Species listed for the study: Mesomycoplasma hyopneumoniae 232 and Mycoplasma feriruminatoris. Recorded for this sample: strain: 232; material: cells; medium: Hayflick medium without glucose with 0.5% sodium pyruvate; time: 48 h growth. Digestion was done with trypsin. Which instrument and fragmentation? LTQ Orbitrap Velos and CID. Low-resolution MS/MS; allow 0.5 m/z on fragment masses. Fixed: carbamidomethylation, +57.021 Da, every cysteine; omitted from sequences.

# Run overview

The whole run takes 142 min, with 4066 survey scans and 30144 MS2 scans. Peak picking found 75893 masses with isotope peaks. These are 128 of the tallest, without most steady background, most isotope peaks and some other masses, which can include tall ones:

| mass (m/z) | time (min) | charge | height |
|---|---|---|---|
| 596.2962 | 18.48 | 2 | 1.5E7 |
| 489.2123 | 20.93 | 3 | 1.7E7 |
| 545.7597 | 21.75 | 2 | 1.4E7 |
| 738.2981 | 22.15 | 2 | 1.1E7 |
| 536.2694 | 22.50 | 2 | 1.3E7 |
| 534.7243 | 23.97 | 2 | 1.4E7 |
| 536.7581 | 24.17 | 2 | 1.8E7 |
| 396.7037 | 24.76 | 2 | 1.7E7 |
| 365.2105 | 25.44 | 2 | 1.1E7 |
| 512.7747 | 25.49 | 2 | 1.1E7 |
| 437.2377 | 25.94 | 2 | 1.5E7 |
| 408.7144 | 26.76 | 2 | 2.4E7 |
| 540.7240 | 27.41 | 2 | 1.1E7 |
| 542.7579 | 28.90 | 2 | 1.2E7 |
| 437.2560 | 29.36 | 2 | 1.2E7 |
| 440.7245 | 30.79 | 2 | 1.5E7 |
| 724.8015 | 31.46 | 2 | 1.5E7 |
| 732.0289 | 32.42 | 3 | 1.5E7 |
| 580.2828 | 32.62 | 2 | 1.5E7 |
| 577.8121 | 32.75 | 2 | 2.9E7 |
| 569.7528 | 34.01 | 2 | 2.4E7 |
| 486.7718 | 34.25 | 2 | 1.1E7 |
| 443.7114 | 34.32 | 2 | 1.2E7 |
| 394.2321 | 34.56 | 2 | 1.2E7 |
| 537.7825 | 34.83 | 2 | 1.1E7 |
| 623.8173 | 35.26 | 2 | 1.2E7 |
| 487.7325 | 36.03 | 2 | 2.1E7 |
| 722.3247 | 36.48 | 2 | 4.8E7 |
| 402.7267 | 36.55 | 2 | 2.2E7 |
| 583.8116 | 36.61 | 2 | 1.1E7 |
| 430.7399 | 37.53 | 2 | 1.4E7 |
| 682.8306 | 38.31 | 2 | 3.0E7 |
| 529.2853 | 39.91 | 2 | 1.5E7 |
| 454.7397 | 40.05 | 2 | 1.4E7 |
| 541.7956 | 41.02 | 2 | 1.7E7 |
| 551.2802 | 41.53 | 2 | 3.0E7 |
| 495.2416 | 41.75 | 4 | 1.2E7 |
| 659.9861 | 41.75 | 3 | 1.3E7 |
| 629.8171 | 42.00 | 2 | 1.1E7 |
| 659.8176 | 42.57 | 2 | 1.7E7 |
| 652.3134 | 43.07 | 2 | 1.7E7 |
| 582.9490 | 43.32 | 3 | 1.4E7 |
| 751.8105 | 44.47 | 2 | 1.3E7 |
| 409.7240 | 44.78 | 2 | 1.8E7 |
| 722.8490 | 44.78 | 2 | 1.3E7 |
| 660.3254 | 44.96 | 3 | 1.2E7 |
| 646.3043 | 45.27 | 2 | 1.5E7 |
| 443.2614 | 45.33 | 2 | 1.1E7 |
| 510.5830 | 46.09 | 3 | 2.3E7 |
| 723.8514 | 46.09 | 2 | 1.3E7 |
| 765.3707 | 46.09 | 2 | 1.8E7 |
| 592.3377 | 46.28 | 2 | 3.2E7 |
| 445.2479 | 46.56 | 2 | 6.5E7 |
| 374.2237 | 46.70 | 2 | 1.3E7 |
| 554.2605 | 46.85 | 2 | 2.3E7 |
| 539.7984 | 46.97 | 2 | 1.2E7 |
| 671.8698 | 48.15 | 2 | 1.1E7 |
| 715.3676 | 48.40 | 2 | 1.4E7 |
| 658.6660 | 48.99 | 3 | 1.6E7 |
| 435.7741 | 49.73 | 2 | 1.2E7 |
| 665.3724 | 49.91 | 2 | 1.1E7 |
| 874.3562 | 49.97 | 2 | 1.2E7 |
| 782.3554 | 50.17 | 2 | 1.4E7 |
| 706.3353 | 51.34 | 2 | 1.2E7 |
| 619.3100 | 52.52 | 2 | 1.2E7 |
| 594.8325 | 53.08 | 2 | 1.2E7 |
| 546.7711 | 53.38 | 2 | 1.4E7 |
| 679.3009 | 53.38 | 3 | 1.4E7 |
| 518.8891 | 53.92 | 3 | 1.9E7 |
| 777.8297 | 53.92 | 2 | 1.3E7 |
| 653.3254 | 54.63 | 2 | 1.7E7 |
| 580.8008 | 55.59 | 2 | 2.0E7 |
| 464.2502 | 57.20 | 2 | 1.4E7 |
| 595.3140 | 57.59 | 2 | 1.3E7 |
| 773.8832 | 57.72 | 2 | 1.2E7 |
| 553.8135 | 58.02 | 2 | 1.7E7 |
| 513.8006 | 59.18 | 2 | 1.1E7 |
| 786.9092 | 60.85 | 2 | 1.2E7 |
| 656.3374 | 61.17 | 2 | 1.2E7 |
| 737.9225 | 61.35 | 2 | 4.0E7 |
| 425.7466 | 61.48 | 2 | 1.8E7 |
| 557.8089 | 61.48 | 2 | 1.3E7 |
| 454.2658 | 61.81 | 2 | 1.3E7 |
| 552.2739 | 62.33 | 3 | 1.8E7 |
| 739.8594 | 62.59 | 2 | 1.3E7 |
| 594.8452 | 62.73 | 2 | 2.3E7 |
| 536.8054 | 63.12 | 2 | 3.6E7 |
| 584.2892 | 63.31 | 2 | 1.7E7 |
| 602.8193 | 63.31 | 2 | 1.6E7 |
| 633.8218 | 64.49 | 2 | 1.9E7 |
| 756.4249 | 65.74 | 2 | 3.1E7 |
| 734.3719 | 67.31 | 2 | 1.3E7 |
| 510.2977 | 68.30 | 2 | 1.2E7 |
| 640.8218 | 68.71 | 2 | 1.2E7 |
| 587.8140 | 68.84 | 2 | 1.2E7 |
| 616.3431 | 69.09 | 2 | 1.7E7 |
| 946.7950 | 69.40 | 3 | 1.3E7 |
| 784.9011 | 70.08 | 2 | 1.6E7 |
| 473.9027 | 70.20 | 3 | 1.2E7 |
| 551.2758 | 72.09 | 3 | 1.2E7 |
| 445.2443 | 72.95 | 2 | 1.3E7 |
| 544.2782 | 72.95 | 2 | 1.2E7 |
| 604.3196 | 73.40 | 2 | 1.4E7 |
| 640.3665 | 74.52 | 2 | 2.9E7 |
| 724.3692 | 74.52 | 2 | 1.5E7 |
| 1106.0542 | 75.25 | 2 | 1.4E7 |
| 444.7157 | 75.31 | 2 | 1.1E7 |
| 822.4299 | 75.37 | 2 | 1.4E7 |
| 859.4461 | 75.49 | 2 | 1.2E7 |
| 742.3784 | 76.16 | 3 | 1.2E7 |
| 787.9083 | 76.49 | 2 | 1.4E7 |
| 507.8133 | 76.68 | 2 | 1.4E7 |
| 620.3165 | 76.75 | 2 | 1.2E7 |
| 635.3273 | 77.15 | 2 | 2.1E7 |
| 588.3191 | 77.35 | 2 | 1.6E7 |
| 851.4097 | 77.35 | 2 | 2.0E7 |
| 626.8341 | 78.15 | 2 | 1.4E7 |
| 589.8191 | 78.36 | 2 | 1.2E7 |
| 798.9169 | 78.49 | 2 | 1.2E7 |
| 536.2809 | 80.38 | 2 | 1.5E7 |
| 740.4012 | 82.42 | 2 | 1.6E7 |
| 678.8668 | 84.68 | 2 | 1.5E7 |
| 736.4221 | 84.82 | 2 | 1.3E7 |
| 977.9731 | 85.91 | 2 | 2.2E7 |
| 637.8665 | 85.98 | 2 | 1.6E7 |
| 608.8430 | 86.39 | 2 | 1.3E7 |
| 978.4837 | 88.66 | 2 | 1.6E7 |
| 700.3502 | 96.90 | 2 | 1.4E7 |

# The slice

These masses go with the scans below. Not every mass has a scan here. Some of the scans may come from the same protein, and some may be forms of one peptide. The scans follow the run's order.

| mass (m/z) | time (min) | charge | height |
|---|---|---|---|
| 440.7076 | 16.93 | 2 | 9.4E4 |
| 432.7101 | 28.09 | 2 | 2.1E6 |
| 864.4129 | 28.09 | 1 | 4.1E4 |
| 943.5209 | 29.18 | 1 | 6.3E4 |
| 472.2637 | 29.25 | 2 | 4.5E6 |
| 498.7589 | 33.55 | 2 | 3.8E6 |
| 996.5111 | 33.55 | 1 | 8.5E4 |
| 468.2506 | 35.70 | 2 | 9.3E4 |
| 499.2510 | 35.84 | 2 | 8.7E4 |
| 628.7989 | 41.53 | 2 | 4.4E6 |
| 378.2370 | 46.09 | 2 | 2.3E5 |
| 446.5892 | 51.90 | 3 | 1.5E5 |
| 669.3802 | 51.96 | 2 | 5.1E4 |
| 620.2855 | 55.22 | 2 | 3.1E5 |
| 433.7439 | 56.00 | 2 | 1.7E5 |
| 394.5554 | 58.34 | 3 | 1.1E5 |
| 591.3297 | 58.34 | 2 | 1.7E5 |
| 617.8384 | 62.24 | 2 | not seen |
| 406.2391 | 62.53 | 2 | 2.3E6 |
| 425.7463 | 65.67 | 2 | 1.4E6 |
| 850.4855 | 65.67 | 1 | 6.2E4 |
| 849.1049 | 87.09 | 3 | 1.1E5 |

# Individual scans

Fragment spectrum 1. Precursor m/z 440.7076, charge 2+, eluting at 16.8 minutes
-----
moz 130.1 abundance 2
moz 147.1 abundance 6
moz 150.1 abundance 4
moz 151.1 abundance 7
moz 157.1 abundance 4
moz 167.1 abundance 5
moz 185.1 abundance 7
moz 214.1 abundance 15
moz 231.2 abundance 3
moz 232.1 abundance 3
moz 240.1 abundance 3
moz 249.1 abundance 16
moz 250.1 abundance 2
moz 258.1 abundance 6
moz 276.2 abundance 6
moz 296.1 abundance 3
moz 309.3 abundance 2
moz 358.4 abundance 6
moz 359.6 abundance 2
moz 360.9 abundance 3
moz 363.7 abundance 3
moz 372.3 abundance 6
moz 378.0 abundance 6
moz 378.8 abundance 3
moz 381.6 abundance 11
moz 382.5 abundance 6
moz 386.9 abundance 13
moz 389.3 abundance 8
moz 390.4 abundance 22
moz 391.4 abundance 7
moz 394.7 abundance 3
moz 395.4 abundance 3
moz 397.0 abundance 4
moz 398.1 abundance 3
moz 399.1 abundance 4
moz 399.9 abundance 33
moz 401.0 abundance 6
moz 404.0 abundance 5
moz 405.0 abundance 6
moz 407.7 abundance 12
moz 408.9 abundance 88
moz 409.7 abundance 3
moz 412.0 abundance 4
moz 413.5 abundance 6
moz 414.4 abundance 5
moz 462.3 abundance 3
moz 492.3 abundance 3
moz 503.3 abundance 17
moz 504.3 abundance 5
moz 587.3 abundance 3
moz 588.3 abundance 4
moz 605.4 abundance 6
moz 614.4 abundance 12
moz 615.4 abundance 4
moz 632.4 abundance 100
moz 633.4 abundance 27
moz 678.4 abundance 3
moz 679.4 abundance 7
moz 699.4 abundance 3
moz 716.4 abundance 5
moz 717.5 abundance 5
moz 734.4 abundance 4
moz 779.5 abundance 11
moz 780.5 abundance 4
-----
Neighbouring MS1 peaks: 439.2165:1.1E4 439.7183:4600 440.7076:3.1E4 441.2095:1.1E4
Peak labels: 147.1 [y1 +K]; 276.2 [y2 +E]; 389.3 [y3 +L]; 503.3 [y4 +N]; 632.4 [y5 +E]; 779.5 [y6 +M(+15.99)]; 390.4 [y6²⁺]; 249.1 [b2 +TM(+15.99)]; 492.3 [b4 +EN]; 605.4 [b5 +L]; 734.4 [b6 +E]; 614.4 [y5-H2O]; 231.2 [b2-H2O]; 587.3 [b5-H2O]; 588.3 [b5-NH3]; 716.4 [b6-H2O]; 504.3 [y4 M+1]; 633.4 [y5 M+1]; 780.5 [y6 M+1]
Shortlist:
1. TM(+15.99)ENLEK: 0.99
Protein: Small ribosomal subunit protein uS2 (rpsB, Q601Z3, Mesomycoplasma hyopneumoniae)

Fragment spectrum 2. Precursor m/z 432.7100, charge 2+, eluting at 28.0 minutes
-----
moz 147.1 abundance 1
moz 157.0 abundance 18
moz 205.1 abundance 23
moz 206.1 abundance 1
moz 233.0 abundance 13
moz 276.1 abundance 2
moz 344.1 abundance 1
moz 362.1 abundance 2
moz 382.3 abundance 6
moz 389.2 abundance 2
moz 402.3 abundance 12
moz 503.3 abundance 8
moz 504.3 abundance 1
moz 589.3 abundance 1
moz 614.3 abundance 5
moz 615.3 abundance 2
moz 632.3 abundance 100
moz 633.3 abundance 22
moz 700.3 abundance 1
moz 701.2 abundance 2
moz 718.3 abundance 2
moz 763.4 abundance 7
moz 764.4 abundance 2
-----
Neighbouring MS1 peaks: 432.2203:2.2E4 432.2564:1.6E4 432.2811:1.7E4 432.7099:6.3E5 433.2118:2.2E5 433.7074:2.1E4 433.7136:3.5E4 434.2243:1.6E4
Compared with scan 1, the neutral mass is about 16.00 Da lighter. The peaks in common include scan 1's y1, y3, y4 and y5. Moved by the same mass, divided by the ion's charge: scan 1's b2 to 233.0, b6 to 718.3, y6 to 763.4, y6²⁺ to 382.3.
Peak labels: 147.1 [y1 +K]; 389.2 [y3 +LE]; 503.3 [y4 +N]; 632.3 [y5 +E]; 763.4 [y6 +M]; 382.3 [y6²⁺]; 233.0 [b2 +TM]; 362.1 [b3 +E]; 718.3 [b6 +NLE]; 614.3 [y5-H2O]; 344.1 [b3-H2O]; 700.3 [b6-H2O]; 205.1 [a2]; 504.3 [y4 M+1]; 633.3 [y5 M+1]; 764.4 [y6 M+1]
Shortlist:
1. TMENLEK: 0.99
Protein: Small ribosomal subunit protein uS2 (rpsB, Q601Z3, Mesomycoplasma hyopneumoniae)

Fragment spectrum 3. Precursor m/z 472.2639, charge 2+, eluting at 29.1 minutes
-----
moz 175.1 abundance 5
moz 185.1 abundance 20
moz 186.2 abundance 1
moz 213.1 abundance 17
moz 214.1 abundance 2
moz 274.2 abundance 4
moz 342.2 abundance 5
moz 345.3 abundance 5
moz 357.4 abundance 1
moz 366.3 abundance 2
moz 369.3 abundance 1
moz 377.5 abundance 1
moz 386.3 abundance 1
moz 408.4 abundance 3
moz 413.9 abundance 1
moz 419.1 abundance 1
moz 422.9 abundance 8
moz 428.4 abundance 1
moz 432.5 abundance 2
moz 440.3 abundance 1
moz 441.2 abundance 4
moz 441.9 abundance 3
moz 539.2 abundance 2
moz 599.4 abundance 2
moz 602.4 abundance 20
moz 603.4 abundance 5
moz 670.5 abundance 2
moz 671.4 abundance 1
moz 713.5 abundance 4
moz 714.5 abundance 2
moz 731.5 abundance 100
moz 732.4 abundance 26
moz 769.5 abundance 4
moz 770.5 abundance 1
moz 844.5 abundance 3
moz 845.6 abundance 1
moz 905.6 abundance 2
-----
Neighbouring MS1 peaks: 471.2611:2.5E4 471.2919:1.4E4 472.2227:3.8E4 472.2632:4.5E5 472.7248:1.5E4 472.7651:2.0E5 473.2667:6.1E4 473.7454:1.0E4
Peak labels: 175.1 [y1 +R]; 274.2 [y2 +V]; 345.3 [y3 +A]; 602.4 [y5 +EQ]; 731.5 [y6 +E]; 366.3 [y6²⁺]; 844.5 [y7 +I]; 422.9 [y7²⁺]; 213.1 [b2 +VI]; 342.2 [b3 +E]; 670.5 [b6 +EQA]; 769.5 [b7 +V]; 713.5 [y6-H2O]; 185.1 [a2]; 603.4 [y5 M+1]; 671.4 [b6 M+1]; 732.4 [y6 M+1]; 770.5 [b7 M+1]; 845.6 [y7 M+1]
Shortlist:
1. VIEEQAVR: 0.99
Protein: Small ribosomal subunit protein uS2 (rpsB, Q601Z3, Mesomycoplasma hyopneumoniae)

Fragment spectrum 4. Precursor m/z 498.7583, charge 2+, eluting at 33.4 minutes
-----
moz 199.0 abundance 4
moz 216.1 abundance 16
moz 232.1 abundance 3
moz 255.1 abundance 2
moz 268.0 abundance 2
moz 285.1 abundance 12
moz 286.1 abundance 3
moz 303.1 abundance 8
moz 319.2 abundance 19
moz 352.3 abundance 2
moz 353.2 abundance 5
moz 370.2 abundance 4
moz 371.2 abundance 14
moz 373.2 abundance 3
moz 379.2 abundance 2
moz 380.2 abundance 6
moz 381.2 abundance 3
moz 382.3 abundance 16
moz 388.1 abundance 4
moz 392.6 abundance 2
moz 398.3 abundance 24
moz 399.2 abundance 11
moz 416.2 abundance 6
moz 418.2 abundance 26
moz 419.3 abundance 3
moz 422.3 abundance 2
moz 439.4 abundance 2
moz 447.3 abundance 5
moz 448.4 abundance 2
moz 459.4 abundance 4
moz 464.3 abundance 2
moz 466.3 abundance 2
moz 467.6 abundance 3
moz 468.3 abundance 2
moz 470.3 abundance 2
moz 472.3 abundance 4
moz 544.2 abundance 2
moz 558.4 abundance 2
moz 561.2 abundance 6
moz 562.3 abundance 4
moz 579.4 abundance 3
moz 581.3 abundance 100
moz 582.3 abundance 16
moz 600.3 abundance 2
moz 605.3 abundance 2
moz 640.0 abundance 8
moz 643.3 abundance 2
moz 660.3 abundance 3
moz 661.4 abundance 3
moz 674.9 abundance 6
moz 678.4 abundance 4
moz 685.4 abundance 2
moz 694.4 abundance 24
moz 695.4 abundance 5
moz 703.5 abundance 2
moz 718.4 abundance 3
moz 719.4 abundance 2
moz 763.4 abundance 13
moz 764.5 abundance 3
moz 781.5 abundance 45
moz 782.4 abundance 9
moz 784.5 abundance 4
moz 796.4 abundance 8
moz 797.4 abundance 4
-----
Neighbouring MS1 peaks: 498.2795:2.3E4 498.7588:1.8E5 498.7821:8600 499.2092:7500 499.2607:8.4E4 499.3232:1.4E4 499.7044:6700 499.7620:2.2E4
Peak labels: 232.1 [y2 +GR]; 319.2 [y3 +S]; 418.2 [y4 +V]; 581.3 [y5 +Y]; 694.4 [y6 +I]; 781.5 [y7 +S]; 216.1 [b2 +TN]; 303.1 [b3 +S]; 416.2 [b4 +I]; 579.4 [b5 +Y]; 678.4 [b6 +V]; 763.4 [y7-H2O]; 382.3 [y7-H2O²⁺]; 199.0 [b2-NH3]; 285.1 [b3-H2O]; 398.3 [b4-H2O]; 561.2 [b5-H2O]; 660.3 [b6-H2O]; 419.3 [y4 M+1]; 582.3 [y5 M+1]; 695.4 [y6 M+1]; 764.5 [y7-H2O M+1]; 782.4 [y7 M+1]
Shortlist:
1. TNSIYVSGR: 0.99
Protein: Small ribosomal subunit protein uS2 (rpsB, Q601Z3, Mesomycoplasma hyopneumoniae)

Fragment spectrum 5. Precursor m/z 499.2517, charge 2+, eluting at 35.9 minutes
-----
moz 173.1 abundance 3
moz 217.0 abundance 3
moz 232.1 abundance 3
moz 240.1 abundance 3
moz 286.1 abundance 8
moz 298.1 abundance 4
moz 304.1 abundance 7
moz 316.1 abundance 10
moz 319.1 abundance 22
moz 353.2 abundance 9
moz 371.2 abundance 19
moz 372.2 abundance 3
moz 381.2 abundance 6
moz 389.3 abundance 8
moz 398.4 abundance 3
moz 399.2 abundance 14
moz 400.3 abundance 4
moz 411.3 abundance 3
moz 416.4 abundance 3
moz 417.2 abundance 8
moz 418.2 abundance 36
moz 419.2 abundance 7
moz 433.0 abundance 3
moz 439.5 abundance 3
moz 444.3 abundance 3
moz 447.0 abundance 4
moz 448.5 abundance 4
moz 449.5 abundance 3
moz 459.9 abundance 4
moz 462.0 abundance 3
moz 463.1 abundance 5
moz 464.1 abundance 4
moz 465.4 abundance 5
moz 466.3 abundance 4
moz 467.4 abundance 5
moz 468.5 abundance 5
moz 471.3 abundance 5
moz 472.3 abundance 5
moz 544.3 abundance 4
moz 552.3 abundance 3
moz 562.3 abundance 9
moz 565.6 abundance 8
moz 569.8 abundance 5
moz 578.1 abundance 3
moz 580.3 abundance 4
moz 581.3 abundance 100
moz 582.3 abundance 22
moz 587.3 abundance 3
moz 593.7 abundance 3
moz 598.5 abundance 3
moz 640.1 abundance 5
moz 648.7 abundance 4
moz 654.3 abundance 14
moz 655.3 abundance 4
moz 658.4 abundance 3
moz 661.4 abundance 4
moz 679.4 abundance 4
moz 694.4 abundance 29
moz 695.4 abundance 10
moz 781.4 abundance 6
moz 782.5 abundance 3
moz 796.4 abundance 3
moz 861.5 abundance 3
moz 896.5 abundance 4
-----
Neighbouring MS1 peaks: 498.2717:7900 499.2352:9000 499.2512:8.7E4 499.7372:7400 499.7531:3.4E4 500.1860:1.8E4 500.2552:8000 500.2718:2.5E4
Compared with scan 4, this peptide measures about 0.99 Da heavier. Shared peaks include that scan's y2, y3, y4, y5, y6 and y7.
Peak labels: 232.1 [y2 +GR]; 319.1 [y3 +S]; 418.2 [y4 +V]; 581.3 [y5 +Y]; 694.4 [y6 +I]; 781.4 [y7 +S]; 896.5 [y8 +N(+0.98)]; 217.0 [b2 +TN(+0.98)]; 304.1 [b3 +S]; 417.2 [b4 +I]; 580.3 [b5 +Y]; 679.4 [b6 +V]; 286.1 [b3-H2O]; 399.2 [b4-H2O]; 562.3 [b5-H2O]; 661.4 [b6-H2O]; 552.3 [a5]; 419.2 [y4 M+1]; 582.3 [y5 M+1]; 695.4 [y6 M+1]; 782.5 [y7 M+1]
Shortlist:
1. TN(+0.98)SIYVSGR: 0.99
Protein: Small ribosomal subunit protein uS2 (rpsB, Q601Z3, Mesomycoplasma hyopneumoniae)

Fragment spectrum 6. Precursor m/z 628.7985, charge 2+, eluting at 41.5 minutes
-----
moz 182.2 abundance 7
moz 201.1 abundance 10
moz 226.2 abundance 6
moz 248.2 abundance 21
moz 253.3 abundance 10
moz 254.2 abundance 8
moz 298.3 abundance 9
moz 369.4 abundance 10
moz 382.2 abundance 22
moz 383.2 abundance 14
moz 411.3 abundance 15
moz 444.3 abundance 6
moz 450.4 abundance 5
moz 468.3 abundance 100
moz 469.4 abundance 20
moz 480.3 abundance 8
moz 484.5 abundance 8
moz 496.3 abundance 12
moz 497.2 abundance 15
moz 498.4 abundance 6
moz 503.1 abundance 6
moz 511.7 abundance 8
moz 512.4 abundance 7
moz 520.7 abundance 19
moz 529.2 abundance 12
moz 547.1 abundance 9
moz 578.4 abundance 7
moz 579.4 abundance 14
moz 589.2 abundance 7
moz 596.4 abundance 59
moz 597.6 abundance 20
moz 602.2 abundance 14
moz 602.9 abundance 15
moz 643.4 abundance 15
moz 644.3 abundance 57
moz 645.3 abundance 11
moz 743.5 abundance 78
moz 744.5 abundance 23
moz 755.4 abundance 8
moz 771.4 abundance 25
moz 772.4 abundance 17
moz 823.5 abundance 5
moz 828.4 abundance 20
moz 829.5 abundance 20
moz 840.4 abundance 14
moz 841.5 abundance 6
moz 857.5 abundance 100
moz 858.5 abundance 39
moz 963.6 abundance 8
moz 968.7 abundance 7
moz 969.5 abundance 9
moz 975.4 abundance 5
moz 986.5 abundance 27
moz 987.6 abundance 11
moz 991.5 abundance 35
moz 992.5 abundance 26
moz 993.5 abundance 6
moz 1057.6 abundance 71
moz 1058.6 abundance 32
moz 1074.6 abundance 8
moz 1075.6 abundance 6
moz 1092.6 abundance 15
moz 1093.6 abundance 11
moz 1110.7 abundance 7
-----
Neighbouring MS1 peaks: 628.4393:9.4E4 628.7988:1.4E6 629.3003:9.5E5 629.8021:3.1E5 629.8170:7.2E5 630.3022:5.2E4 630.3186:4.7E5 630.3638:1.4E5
Peak labels: 248.2 [y2 +TK]; 411.3 [y3 +Y]; 468.3 [y4 +G]; 596.4 [y5 +Q]; 743.5 [y6 +F]; 857.5 [y7 +N]; 986.5 [y8 +E]; 1057.6 [y9 +A]; 529.2 [y9²⁺]; 450.4 [y4-H2O]; 578.4 [y5-H2O]; 968.7 [y8-H2O]; 969.5 [y8-NH3]; 182.2 [b2-H2O]; 253.3 [b3-H2O]; 382.2 [b4-H2O]; 496.3 [b5-H2O]; 497.2 [b5-NH3]; 643.4 [b6-H2O]; 644.3 [b6-NH3]; 771.4 [b7-H2O]; 828.4 [b8-H2O]; 991.5 [b9-H2O]; 1092.6 [b10-H2O]; 469.4 [y4 M+1]; 498.4 [b5-NH3 M+1]; 645.3 [b6-NH3 M+1]; 744.5 [y6 M+1]; 858.5 [y7 M+1]; 987.6 [y8 M+1]; 992.5 [b9-H2O M+1]; 1058.6 [y9 M+1]; 1093.6 [b10-H2O M+1]
Shortlist:
1. QAAENFQGYTK: 0.99
Protein: Small ribosomal subunit protein uS2 (rpsB, Q601Z3, Mesomycoplasma hyopneumoniae)

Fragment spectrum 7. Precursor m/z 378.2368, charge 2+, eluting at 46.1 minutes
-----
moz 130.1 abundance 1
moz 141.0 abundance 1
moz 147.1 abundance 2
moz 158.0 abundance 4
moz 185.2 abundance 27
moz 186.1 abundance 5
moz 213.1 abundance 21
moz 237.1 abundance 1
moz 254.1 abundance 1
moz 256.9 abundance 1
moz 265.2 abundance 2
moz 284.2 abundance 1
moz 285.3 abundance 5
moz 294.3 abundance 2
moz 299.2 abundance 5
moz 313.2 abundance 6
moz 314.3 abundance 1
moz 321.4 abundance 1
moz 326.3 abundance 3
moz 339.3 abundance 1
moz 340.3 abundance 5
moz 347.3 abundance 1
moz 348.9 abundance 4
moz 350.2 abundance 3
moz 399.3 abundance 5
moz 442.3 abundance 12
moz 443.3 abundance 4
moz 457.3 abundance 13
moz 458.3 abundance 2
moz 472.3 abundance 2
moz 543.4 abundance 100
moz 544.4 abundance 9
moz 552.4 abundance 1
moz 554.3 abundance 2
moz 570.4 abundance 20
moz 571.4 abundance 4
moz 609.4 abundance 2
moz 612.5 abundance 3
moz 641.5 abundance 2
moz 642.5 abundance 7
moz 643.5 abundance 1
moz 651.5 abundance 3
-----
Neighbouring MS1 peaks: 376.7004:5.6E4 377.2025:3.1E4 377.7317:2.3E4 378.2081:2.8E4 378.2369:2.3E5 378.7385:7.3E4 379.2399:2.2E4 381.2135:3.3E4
Peak labels: 543.4 [y5]; 642.5 [y6 +V]; 213.1 [b2 +LV]; 399.3 [b4 +AD]; 340.3 [y3-NH3]; 185.2 [a2]; 544.4 [y5 M+1]; 643.5 [y6 M+1]
Shortlist:
1. LVADPLK: 0.98
Protein: Small ribosomal subunit protein uS2 (rpsB, Q601Z3, Mesomycoplasma hyopneumoniae)

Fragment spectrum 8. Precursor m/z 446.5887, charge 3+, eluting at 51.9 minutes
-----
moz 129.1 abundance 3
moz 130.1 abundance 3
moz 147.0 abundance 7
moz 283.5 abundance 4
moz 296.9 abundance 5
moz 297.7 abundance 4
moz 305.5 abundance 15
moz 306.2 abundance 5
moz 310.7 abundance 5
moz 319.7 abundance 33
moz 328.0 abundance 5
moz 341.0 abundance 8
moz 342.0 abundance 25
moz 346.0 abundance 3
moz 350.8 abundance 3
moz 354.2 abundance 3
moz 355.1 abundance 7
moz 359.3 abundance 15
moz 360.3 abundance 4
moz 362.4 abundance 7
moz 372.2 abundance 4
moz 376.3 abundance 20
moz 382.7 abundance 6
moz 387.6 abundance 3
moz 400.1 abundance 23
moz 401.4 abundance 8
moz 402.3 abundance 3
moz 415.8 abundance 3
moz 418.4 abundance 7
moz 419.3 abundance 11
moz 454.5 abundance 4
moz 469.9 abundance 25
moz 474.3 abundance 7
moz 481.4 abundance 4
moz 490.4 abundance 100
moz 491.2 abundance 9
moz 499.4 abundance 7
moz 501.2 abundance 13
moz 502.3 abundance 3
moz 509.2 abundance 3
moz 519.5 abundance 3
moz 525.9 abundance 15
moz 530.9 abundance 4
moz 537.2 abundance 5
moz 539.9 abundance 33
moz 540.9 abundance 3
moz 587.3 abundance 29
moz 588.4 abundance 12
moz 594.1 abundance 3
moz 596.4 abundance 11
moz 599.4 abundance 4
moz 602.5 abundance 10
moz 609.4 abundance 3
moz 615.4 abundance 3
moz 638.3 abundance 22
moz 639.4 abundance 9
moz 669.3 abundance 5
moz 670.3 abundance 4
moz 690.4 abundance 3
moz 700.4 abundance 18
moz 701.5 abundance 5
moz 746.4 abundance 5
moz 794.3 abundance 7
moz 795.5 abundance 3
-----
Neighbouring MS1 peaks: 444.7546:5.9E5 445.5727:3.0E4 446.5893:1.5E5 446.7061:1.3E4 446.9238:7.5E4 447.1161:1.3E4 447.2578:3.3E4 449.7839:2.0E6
Peak labels: 147.0 [y1 +K]; 359.3 [y3 +VL]; 474.3 [y4 +D]; 587.3 [y5 +I]; 700.4 [y6 +I]; 419.3 [y7²⁺ +H]; 469.9 [y8²⁺ +T]; 400.1 [b3 +RNE]; 501.2 [b4 +T]; 638.3 [b5 +H]; 319.7 [b5²⁺]; 376.3 [b6²⁺ +I]; 490.4 [b8²⁺ +ID]; 539.9 [b9²⁺ +V]; 596.4 [b10²⁺ +L]; 372.2 [a3]; 360.3 [y3 M+1]; 502.3 [b4 M+1]; 588.4 [y5 M+1]; 639.4 [b5 M+1]; 701.5 [y6 M+1]
Shortlist:
1. RNETHIIDVLK: 0.99
Protein: Small ribosomal subunit protein uS2 (rpsB, Q601Z3, Mesomycoplasma hyopneumoniae)

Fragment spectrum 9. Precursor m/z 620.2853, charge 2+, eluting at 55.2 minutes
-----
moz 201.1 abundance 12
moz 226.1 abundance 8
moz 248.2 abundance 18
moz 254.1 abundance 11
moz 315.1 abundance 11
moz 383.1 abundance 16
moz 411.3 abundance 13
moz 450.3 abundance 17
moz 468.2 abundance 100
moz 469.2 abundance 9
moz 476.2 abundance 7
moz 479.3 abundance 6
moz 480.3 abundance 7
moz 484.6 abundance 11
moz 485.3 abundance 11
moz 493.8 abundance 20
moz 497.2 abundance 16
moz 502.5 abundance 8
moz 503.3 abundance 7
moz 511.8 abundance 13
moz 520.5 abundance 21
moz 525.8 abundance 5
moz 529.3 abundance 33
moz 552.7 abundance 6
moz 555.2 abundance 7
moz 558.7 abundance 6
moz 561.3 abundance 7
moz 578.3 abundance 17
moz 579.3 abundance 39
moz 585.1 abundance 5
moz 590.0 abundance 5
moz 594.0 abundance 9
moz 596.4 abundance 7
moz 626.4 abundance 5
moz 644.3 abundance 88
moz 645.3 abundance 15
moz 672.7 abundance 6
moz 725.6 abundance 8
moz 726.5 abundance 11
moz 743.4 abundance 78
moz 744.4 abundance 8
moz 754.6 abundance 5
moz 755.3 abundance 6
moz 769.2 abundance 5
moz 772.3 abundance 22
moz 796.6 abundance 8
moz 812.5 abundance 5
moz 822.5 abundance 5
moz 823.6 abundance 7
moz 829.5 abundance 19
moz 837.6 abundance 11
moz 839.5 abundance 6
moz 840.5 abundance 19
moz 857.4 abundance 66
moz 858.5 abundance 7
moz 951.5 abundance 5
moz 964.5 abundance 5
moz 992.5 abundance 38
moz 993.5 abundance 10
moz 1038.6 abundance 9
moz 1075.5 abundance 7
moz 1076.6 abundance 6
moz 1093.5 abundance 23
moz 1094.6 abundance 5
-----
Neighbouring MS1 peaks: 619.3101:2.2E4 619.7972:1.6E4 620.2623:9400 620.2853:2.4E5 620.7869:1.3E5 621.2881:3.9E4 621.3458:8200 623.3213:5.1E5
Against scan 6, the neutral mass is about 17.03 Da lighter. Recurring here: that scan's y2, y3, y4, y5, y6, y7 and y9²⁺.
Peak labels: 248.2 [y2 +TK]; 411.3 [y3 +Y]; 468.2 [y4 +G]; 596.4 [y5 +Q]; 743.4 [y6 +F]; 857.4 [y7 +N]; 493.8 [y8²⁺ +E]; 529.3 [y9²⁺ +A]; 254.1 [b3 +(-17.03)-QAA]; 383.1 [b4 +E]; 497.2 [b5 +N]; 644.3 [b6 +F]; 772.3 [b7 +Q]; 829.5 [b8 +G]; 992.5 [b9 +Y]; 1093.5 [b10 +T]; 450.3 [y4-H2O]; 578.3 [y5-H2O]; 579.3 [y5-NH3]; 839.5 [y7-H2O]; 479.3 [b5-H2O]; 480.3 [b5-NH3]; 626.4 [b6-H2O]; 755.3 [b7-NH3]; 812.5 [b8-NH3]; 1075.5 [b10-H2O]; 226.1 [a3]; 964.5 [a9]; 469.2 [y4 M+1]; 645.3 [b6 M+1]; 744.4 [y6 M+1]; 858.5 [y7 M+1]; 993.5 [b9 M+1]; 1094.6 [b10 M+1]
Shortlist:
1. (-17.03)-QAAENFQGYTK: 0.99
Protein: Small ribosomal subunit protein uS2 (rpsB, Q601Z3, Mesomycoplasma hyopneumoniae)

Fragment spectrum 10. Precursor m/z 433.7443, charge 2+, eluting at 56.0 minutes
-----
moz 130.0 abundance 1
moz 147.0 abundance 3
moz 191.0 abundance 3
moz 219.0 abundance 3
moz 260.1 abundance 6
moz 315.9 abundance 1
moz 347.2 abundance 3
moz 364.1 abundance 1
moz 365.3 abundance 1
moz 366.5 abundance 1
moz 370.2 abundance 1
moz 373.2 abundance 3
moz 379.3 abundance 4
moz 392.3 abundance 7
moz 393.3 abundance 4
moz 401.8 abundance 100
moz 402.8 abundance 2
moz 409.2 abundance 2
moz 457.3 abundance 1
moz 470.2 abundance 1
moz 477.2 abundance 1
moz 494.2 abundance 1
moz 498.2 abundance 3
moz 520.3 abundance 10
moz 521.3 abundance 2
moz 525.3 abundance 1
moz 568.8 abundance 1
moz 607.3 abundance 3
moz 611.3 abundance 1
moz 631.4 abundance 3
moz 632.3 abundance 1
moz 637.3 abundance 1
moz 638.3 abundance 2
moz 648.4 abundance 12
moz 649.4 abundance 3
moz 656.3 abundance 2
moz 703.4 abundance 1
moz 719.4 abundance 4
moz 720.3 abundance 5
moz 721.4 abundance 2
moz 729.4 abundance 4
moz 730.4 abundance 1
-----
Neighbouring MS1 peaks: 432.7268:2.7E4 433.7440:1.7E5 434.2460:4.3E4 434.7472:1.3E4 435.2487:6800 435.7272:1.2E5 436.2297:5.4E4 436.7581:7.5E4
Peak labels: 147.0 [y1 +K]; 260.1 [y2 +L]; 373.2 [y3 +L]; 520.3 [y4 +F]; 648.4 [y5 +Q]; 719.4 [y6 +A]; 219.0 [b2 +M(+15.99)A]; 347.2 [b3 +Q]; 607.3 [b5 +FL]; 720.3 [b6 +L]; 631.4 [y5-NH3]; 191.0 [a2]; 521.3 [y4 M+1]; 632.3 [y5-NH3 M+1]; 649.4 [y5 M+1]; 721.4 [b6 M+1]
Shortlist:
1. M(+15.99)AQFLLK: 0.99
Protein: Small ribosomal subunit protein uS2 (rpsB, Q601Z3, Mesomycoplasma hyopneumoniae)

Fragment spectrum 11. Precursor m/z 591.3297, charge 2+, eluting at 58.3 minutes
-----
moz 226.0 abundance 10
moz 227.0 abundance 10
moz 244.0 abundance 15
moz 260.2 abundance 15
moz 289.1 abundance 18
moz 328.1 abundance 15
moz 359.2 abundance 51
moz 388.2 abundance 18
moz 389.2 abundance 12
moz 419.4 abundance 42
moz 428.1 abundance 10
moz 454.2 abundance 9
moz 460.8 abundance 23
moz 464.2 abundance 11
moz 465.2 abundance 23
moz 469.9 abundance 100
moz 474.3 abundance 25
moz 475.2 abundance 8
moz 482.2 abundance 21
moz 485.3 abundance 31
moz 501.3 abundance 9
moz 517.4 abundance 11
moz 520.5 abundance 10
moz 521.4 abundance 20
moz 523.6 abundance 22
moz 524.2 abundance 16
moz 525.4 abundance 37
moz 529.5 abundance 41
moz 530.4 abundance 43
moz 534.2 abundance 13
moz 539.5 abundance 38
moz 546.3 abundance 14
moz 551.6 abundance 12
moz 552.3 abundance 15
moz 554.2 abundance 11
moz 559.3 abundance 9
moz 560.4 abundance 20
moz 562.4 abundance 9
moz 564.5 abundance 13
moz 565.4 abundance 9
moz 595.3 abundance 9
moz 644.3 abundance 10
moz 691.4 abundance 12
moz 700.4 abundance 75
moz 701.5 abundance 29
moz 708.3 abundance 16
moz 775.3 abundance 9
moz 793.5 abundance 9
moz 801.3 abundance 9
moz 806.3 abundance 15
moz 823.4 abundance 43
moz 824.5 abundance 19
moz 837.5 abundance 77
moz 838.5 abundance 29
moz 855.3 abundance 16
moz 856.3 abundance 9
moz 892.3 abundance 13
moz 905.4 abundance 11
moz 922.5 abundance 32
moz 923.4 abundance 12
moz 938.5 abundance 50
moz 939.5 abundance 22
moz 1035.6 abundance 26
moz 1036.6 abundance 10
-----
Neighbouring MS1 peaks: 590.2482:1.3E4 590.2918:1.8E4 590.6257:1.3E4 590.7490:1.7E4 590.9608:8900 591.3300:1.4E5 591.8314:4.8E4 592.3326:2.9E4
Compared with scan 8, this peptide measures about 156.10 Da lighter. Recurring here: scan 8's y3, y4, y6, y7²⁺ and y8²⁺. Moved by the same mass: that scan's b3 to 244.0 (b2 here), b5 to 482.2 (b4 here).
Peak labels: 260.2 [y2 +LK]; 359.2 [y3 +V]; 474.3 [y4 +D]; 700.4 [y6 +II]; 837.5 [y7 +H]; 419.4 [y7²⁺]; 938.5 [y8 +T]; 469.9 [y8²⁺]; 244.0 [b2 +NE]; 482.2 [b4 +TH]; 595.3 [b5 +I]; 708.3 [b6 +I]; 823.4 [b7 +D]; 922.5 [b8 +V]; 1035.6 [b9 +L]; 226.0 [b2-H2O]; 328.1 [b3-NH3]; 464.2 [b4-H2O]; 465.2 [b4-NH3]; 806.3 [b7-NH3]; 905.4 [b8-NH3]; 454.2 [a4]; 475.2 [y4 M+1]; 701.5 [y6 M+1]; 824.5 [b7 M+1]; 838.5 [y7 M+1]; 923.4 [b8 M+1]; 939.5 [y8 M+1]; 1036.6 [b9 M+1]
Shortlist:
1. NETHIIDVLK: 0.99
Protein: Small ribosomal subunit protein uS2 (rpsB, Q601Z3, Mesomycoplasma hyopneumoniae)

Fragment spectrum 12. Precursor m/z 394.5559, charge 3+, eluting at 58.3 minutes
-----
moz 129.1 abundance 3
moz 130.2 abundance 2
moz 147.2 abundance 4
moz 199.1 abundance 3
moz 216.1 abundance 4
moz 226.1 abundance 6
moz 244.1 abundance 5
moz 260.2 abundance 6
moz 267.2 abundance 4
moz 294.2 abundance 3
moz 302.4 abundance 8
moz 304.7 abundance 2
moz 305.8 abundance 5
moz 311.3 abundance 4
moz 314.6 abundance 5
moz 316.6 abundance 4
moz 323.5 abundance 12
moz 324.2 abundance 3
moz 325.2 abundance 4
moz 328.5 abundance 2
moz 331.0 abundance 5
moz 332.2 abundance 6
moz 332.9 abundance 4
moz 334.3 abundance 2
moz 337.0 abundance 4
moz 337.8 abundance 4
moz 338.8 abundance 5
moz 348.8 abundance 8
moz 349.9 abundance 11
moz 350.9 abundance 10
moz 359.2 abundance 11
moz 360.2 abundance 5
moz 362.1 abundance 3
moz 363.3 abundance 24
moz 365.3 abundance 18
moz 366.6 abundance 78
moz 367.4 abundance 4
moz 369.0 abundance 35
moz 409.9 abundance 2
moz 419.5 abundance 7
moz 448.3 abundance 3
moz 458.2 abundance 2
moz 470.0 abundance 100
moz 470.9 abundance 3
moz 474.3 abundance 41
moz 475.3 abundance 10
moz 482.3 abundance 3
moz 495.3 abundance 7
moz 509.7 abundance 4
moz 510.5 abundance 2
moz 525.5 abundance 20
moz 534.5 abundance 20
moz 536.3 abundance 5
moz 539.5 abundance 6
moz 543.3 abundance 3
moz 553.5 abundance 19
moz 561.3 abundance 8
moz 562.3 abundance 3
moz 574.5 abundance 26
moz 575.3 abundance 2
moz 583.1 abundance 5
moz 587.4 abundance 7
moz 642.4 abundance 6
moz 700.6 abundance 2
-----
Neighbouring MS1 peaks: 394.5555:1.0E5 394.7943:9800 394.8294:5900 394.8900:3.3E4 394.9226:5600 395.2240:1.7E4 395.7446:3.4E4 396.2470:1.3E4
The same neutral mass as scan 11, at another charge and at about the same time. The peaks in common include scan 11's b2, b4, y2, y3, y4, y6 and y8²⁺.
Peak labels: 147.2 [y1 +K]; 260.2 [y2 +L]; 359.2 [y3 +V]; 474.3 [y4 +D]; 587.4 [y5 +I]; 700.6 [y6 +I]; 470.0 [y8²⁺ +TH]; 534.5 [y9²⁺ +E]; 244.1 [b2 +NE]; 482.3 [b4 +TH]; 525.5 [y9-H2O²⁺]; 216.1 [a2]; 475.3 [y4 M+1]
Shortlist:
1. NETHIIDVLK: 0.99
Protein: Small ribosomal subunit protein uS2 (rpsB, Q601Z3, Mesomycoplasma hyopneumoniae)

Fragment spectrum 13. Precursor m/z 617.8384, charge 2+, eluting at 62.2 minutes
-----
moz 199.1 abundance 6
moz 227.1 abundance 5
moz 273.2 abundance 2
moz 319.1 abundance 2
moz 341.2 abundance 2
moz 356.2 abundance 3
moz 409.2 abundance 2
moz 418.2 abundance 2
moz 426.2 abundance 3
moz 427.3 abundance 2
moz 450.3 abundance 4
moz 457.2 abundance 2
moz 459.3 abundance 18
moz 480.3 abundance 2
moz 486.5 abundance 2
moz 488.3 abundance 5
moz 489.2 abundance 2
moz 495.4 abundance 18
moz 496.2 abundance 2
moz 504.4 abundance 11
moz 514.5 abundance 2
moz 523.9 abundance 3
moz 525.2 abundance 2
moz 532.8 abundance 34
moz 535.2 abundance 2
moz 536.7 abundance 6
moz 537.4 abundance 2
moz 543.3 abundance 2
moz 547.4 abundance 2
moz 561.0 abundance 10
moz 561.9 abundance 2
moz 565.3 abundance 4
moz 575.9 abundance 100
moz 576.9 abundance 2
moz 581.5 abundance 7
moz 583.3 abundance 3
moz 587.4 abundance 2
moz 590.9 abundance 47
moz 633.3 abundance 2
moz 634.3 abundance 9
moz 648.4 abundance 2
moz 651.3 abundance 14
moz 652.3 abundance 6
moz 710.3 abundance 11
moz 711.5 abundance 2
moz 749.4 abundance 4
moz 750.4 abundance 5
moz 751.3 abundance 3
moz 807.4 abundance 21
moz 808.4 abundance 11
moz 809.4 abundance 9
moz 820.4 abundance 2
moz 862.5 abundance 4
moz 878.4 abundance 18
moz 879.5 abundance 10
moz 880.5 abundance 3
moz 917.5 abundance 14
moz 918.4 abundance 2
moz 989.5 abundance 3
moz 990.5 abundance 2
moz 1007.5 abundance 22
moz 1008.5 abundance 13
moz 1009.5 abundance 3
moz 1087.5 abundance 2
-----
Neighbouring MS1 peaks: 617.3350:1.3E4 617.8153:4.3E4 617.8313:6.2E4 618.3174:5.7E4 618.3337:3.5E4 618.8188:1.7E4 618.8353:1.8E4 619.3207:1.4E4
Peak labels: 341.2 [y3 +GHK]; 488.3 [y4 +F]; 651.3 [y5 +Y]; 750.4 [y6 +V]; 807.4 [y7 +G]; 878.4 [y8 +A]; 1007.5 [y9 +E]; 504.4 [y9²⁺]; 561.0 [y10²⁺ +L]; 227.1 [b2 +LL]; 356.2 [b3 +E]; 583.3 [b6 +AGV]; 1087.5 [b10]; 633.3 [y5-H2O]; 634.3 [y5-NH3]; 989.5 [y9-H2O]; 495.4 [y9-H2O²⁺]; 565.3 [b6-H2O]; 199.1 [a2]; 489.2 [y4 M+1]; 652.3 [y5 M+1]; 751.3 [y6 M+1]; 808.4 [y7 M+1]; 879.5 [y8 M+1]; 1008.5 [y9 M+1]
Shortlist:
1. LLEAGVYFGHK selected as M+1: 0.99
Protein: Small ribosomal subunit protein uS2 (rpsB, Q601Z3, Mesomycoplasma hyopneumoniae)

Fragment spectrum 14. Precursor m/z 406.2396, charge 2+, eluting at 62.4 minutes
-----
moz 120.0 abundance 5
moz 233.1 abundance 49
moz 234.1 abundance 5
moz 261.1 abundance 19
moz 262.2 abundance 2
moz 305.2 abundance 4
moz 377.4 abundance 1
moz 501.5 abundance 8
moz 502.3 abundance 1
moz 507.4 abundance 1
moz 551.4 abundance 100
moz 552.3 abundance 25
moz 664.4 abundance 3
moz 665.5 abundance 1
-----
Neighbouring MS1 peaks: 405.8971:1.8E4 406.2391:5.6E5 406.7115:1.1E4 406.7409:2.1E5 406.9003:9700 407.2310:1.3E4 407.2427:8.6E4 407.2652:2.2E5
Peak labels: 305.2 [y3 +GTK]; 551.4 [y5 +FV]; 664.4 [y6 +I]; 261.1 [b2 +FI]; 507.4 [b4 +FV]; 233.1 [a2]; 552.3 [y5 M+1]
Shortlist:
1. FIFVGTK: 0.99
Protein: Small ribosomal subunit protein uS2 (rpsB, Q601Z3, Mesomycoplasma hyopneumoniae)

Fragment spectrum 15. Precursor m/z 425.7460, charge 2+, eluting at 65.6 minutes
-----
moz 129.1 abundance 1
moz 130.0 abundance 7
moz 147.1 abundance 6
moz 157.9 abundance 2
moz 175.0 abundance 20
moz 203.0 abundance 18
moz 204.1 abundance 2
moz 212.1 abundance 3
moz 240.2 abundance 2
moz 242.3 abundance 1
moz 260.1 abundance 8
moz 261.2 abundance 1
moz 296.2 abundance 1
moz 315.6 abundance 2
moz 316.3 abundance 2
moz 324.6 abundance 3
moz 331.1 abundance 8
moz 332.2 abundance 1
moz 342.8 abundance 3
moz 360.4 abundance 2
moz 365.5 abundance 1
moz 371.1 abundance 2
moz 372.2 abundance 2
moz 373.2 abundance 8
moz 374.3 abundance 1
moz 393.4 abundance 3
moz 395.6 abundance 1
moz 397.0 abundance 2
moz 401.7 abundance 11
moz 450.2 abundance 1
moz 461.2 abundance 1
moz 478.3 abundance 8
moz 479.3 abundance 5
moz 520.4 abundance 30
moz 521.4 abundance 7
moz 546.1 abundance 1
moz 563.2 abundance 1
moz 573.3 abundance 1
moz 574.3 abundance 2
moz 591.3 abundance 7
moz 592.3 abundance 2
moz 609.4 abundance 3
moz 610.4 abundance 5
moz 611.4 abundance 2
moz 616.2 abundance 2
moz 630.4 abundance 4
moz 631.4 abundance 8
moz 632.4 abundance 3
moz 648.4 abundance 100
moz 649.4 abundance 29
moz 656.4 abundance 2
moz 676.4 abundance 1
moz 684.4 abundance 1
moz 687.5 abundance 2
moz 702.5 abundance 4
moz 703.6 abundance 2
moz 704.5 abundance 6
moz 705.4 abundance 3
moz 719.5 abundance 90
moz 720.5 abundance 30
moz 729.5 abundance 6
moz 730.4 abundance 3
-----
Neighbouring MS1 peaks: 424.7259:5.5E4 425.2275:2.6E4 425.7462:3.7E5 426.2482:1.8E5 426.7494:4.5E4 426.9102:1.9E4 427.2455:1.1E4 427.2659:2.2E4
Compared with scan 10, the neutral mass is about 16.00 Da lighter. Shared peaks include scan 10's y1, y2, y3, y4, y5 and y6. Moved by the same mass: that scan's b2 to 203.0, b3 to 331.1, b5 to 591.3, b6 to 704.5.
Peak labels: 147.1 [y1 +K]; 260.1 [y2 +L]; 373.2 [y3 +L]; 520.4 [y4 +F]; 648.4 [y5 +Q]; 719.5 [y6 +A]; 203.0 [b2 +MA]; 331.1 [b3 +Q]; 478.3 [b4 +F]; 591.3 [b5 +L]; 704.5 [b6 +L]; 130.0 [y1-NH3]; 630.4 [y5-H2O]; 631.4 [y5-NH3]; 702.5 [y6-NH3]; 574.3 [b5-NH3]; 175.0 [a2]; 374.3 [y3 M+1]; 521.4 [y4 M+1]; 592.3 [b5 M+1]; 632.4 [y5-NH3 M+1]; 649.4 [y5 M+1]; 703.6 [y6-NH3 M+1]; 705.4 [b6 M+1]; 720.5 [y6 M+1]
Shortlist:
1. MAQFLLK: 0.99
Protein: Small ribosomal subunit protein uS2 (rpsB, Q601Z3, Mesomycoplasma hyopneumoniae)

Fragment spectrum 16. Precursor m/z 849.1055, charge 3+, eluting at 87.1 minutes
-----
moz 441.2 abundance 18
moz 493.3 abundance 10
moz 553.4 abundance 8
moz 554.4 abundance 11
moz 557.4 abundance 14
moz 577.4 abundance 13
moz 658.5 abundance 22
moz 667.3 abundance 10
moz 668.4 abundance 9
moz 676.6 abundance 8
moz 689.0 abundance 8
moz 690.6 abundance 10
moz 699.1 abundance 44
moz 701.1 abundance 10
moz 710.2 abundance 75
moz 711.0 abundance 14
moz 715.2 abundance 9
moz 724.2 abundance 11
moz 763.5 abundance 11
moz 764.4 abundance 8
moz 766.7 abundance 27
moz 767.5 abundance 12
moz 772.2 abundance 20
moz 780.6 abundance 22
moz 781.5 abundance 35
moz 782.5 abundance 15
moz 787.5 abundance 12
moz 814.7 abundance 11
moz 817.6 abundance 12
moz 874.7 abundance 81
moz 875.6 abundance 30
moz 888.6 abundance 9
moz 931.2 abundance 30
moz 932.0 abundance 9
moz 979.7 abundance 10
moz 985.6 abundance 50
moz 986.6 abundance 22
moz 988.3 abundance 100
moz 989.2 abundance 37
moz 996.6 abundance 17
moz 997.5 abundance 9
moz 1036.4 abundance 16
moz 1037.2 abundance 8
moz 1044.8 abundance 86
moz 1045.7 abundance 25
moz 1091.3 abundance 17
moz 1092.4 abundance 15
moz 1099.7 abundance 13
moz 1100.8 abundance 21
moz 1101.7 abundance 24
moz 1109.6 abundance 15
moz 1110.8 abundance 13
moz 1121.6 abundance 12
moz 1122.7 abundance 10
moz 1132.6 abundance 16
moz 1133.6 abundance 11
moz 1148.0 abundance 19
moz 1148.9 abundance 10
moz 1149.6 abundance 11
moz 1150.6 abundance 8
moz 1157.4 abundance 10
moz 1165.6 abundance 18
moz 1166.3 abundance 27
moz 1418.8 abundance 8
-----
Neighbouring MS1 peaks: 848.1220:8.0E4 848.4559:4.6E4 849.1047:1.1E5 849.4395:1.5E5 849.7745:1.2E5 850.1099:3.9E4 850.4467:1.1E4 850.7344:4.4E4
Peak labels: 557.4 [y5]; 658.5 [y6 +T]; 787.5 [y7 +E]; 888.6 [y8 +T]; 985.6 [y9 +P]; 493.3 [y9²⁺]; 1099.7 [y10 +N]; 699.1 [y13²⁺ +PAE]; 874.7 [y16²⁺ +SE(+21.98)I]; 931.2 [y17²⁺ +I]; 988.3 [y18²⁺ +N]; 1044.8 [y19²⁺ +L]; 1165.6 [y21²⁺ +EI]; 1149.6 [b10]; 724.2 [b13²⁺ +PAE]; 441.2 [b4-NH3]; 553.4 [b5-H2O]; 554.4 [b5-NH3]; 667.3 [b6-H2O]; 1132.6 [b10-NH3]; 986.6 [y9 M+1]; 1133.6 [b10-NH3 M+1]; 1150.6 [b10 M+1]
Shortlist:
1. QSEILNISEIPAENPTETPIISK plus a sodium ion in place of a proton (+21.982 Da), site not determined: 0.90
Protein: Small ribosomal subunit protein uS2 (rpsB, Q601Z3, Mesomycoplasma hyopneumoniae)

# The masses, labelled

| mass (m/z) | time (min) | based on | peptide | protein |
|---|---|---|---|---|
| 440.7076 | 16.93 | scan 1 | TM(+15.99)ENLEK | rpsB |
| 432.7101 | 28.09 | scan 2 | TMENLEK | rpsB |
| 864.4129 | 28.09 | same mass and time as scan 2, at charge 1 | TMENLEK | rpsB |
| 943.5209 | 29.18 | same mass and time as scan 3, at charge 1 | VIEEQAVR | rpsB |
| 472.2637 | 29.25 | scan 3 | VIEEQAVR | rpsB |
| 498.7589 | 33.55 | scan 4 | TNSIYVSGR | rpsB |
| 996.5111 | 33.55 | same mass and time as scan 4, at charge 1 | TNSIYVSGR | rpsB |
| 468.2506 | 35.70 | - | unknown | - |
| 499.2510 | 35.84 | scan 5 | TN(+0.98)SIYVSGR | rpsB |
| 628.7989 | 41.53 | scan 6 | QAAENFQGYTK | rpsB |
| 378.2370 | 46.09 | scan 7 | LVADPLK | rpsB |
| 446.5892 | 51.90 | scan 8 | RNETHIIDVLK | rpsB |
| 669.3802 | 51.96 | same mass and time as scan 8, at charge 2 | RNETHIIDVLK | rpsB |
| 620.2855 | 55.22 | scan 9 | (-17.03)-QAAENFQGYTK | rpsB |
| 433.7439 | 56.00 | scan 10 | M(+15.99)AQFLLK | rpsB |
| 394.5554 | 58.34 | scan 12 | NETHIIDVLK | rpsB |
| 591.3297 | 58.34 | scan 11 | NETHIIDVLK | rpsB |
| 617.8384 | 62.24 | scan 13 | LLEAGVYFGHK selected as M+1 | rpsB |
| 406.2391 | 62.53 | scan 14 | FIFVGTK | rpsB |
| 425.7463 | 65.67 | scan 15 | MAQFLLK | rpsB |
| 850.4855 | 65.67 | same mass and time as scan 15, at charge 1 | MAQFLLK | rpsB |
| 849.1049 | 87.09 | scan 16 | QSEILNISEIPAENPTETPIISK plus a sodium ion in place of a proton (+21.982 Da), site not determined | rpsB |

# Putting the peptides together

- Scans 1, 2, 3, 4, 5, 6, 7, 8, 9, 10, 11, 12, 13, 14, 15 and 16: 11 peptides of Small ribosomal subunit protein uS2 (rpsB, Q601Z3, Mesomycoplasma hyopneumoniae). These scans cover residues 16-38, 41-51, 59-65, 68-78, 100-106, 112-128, 146-163 and 197-203 of its 318 residues.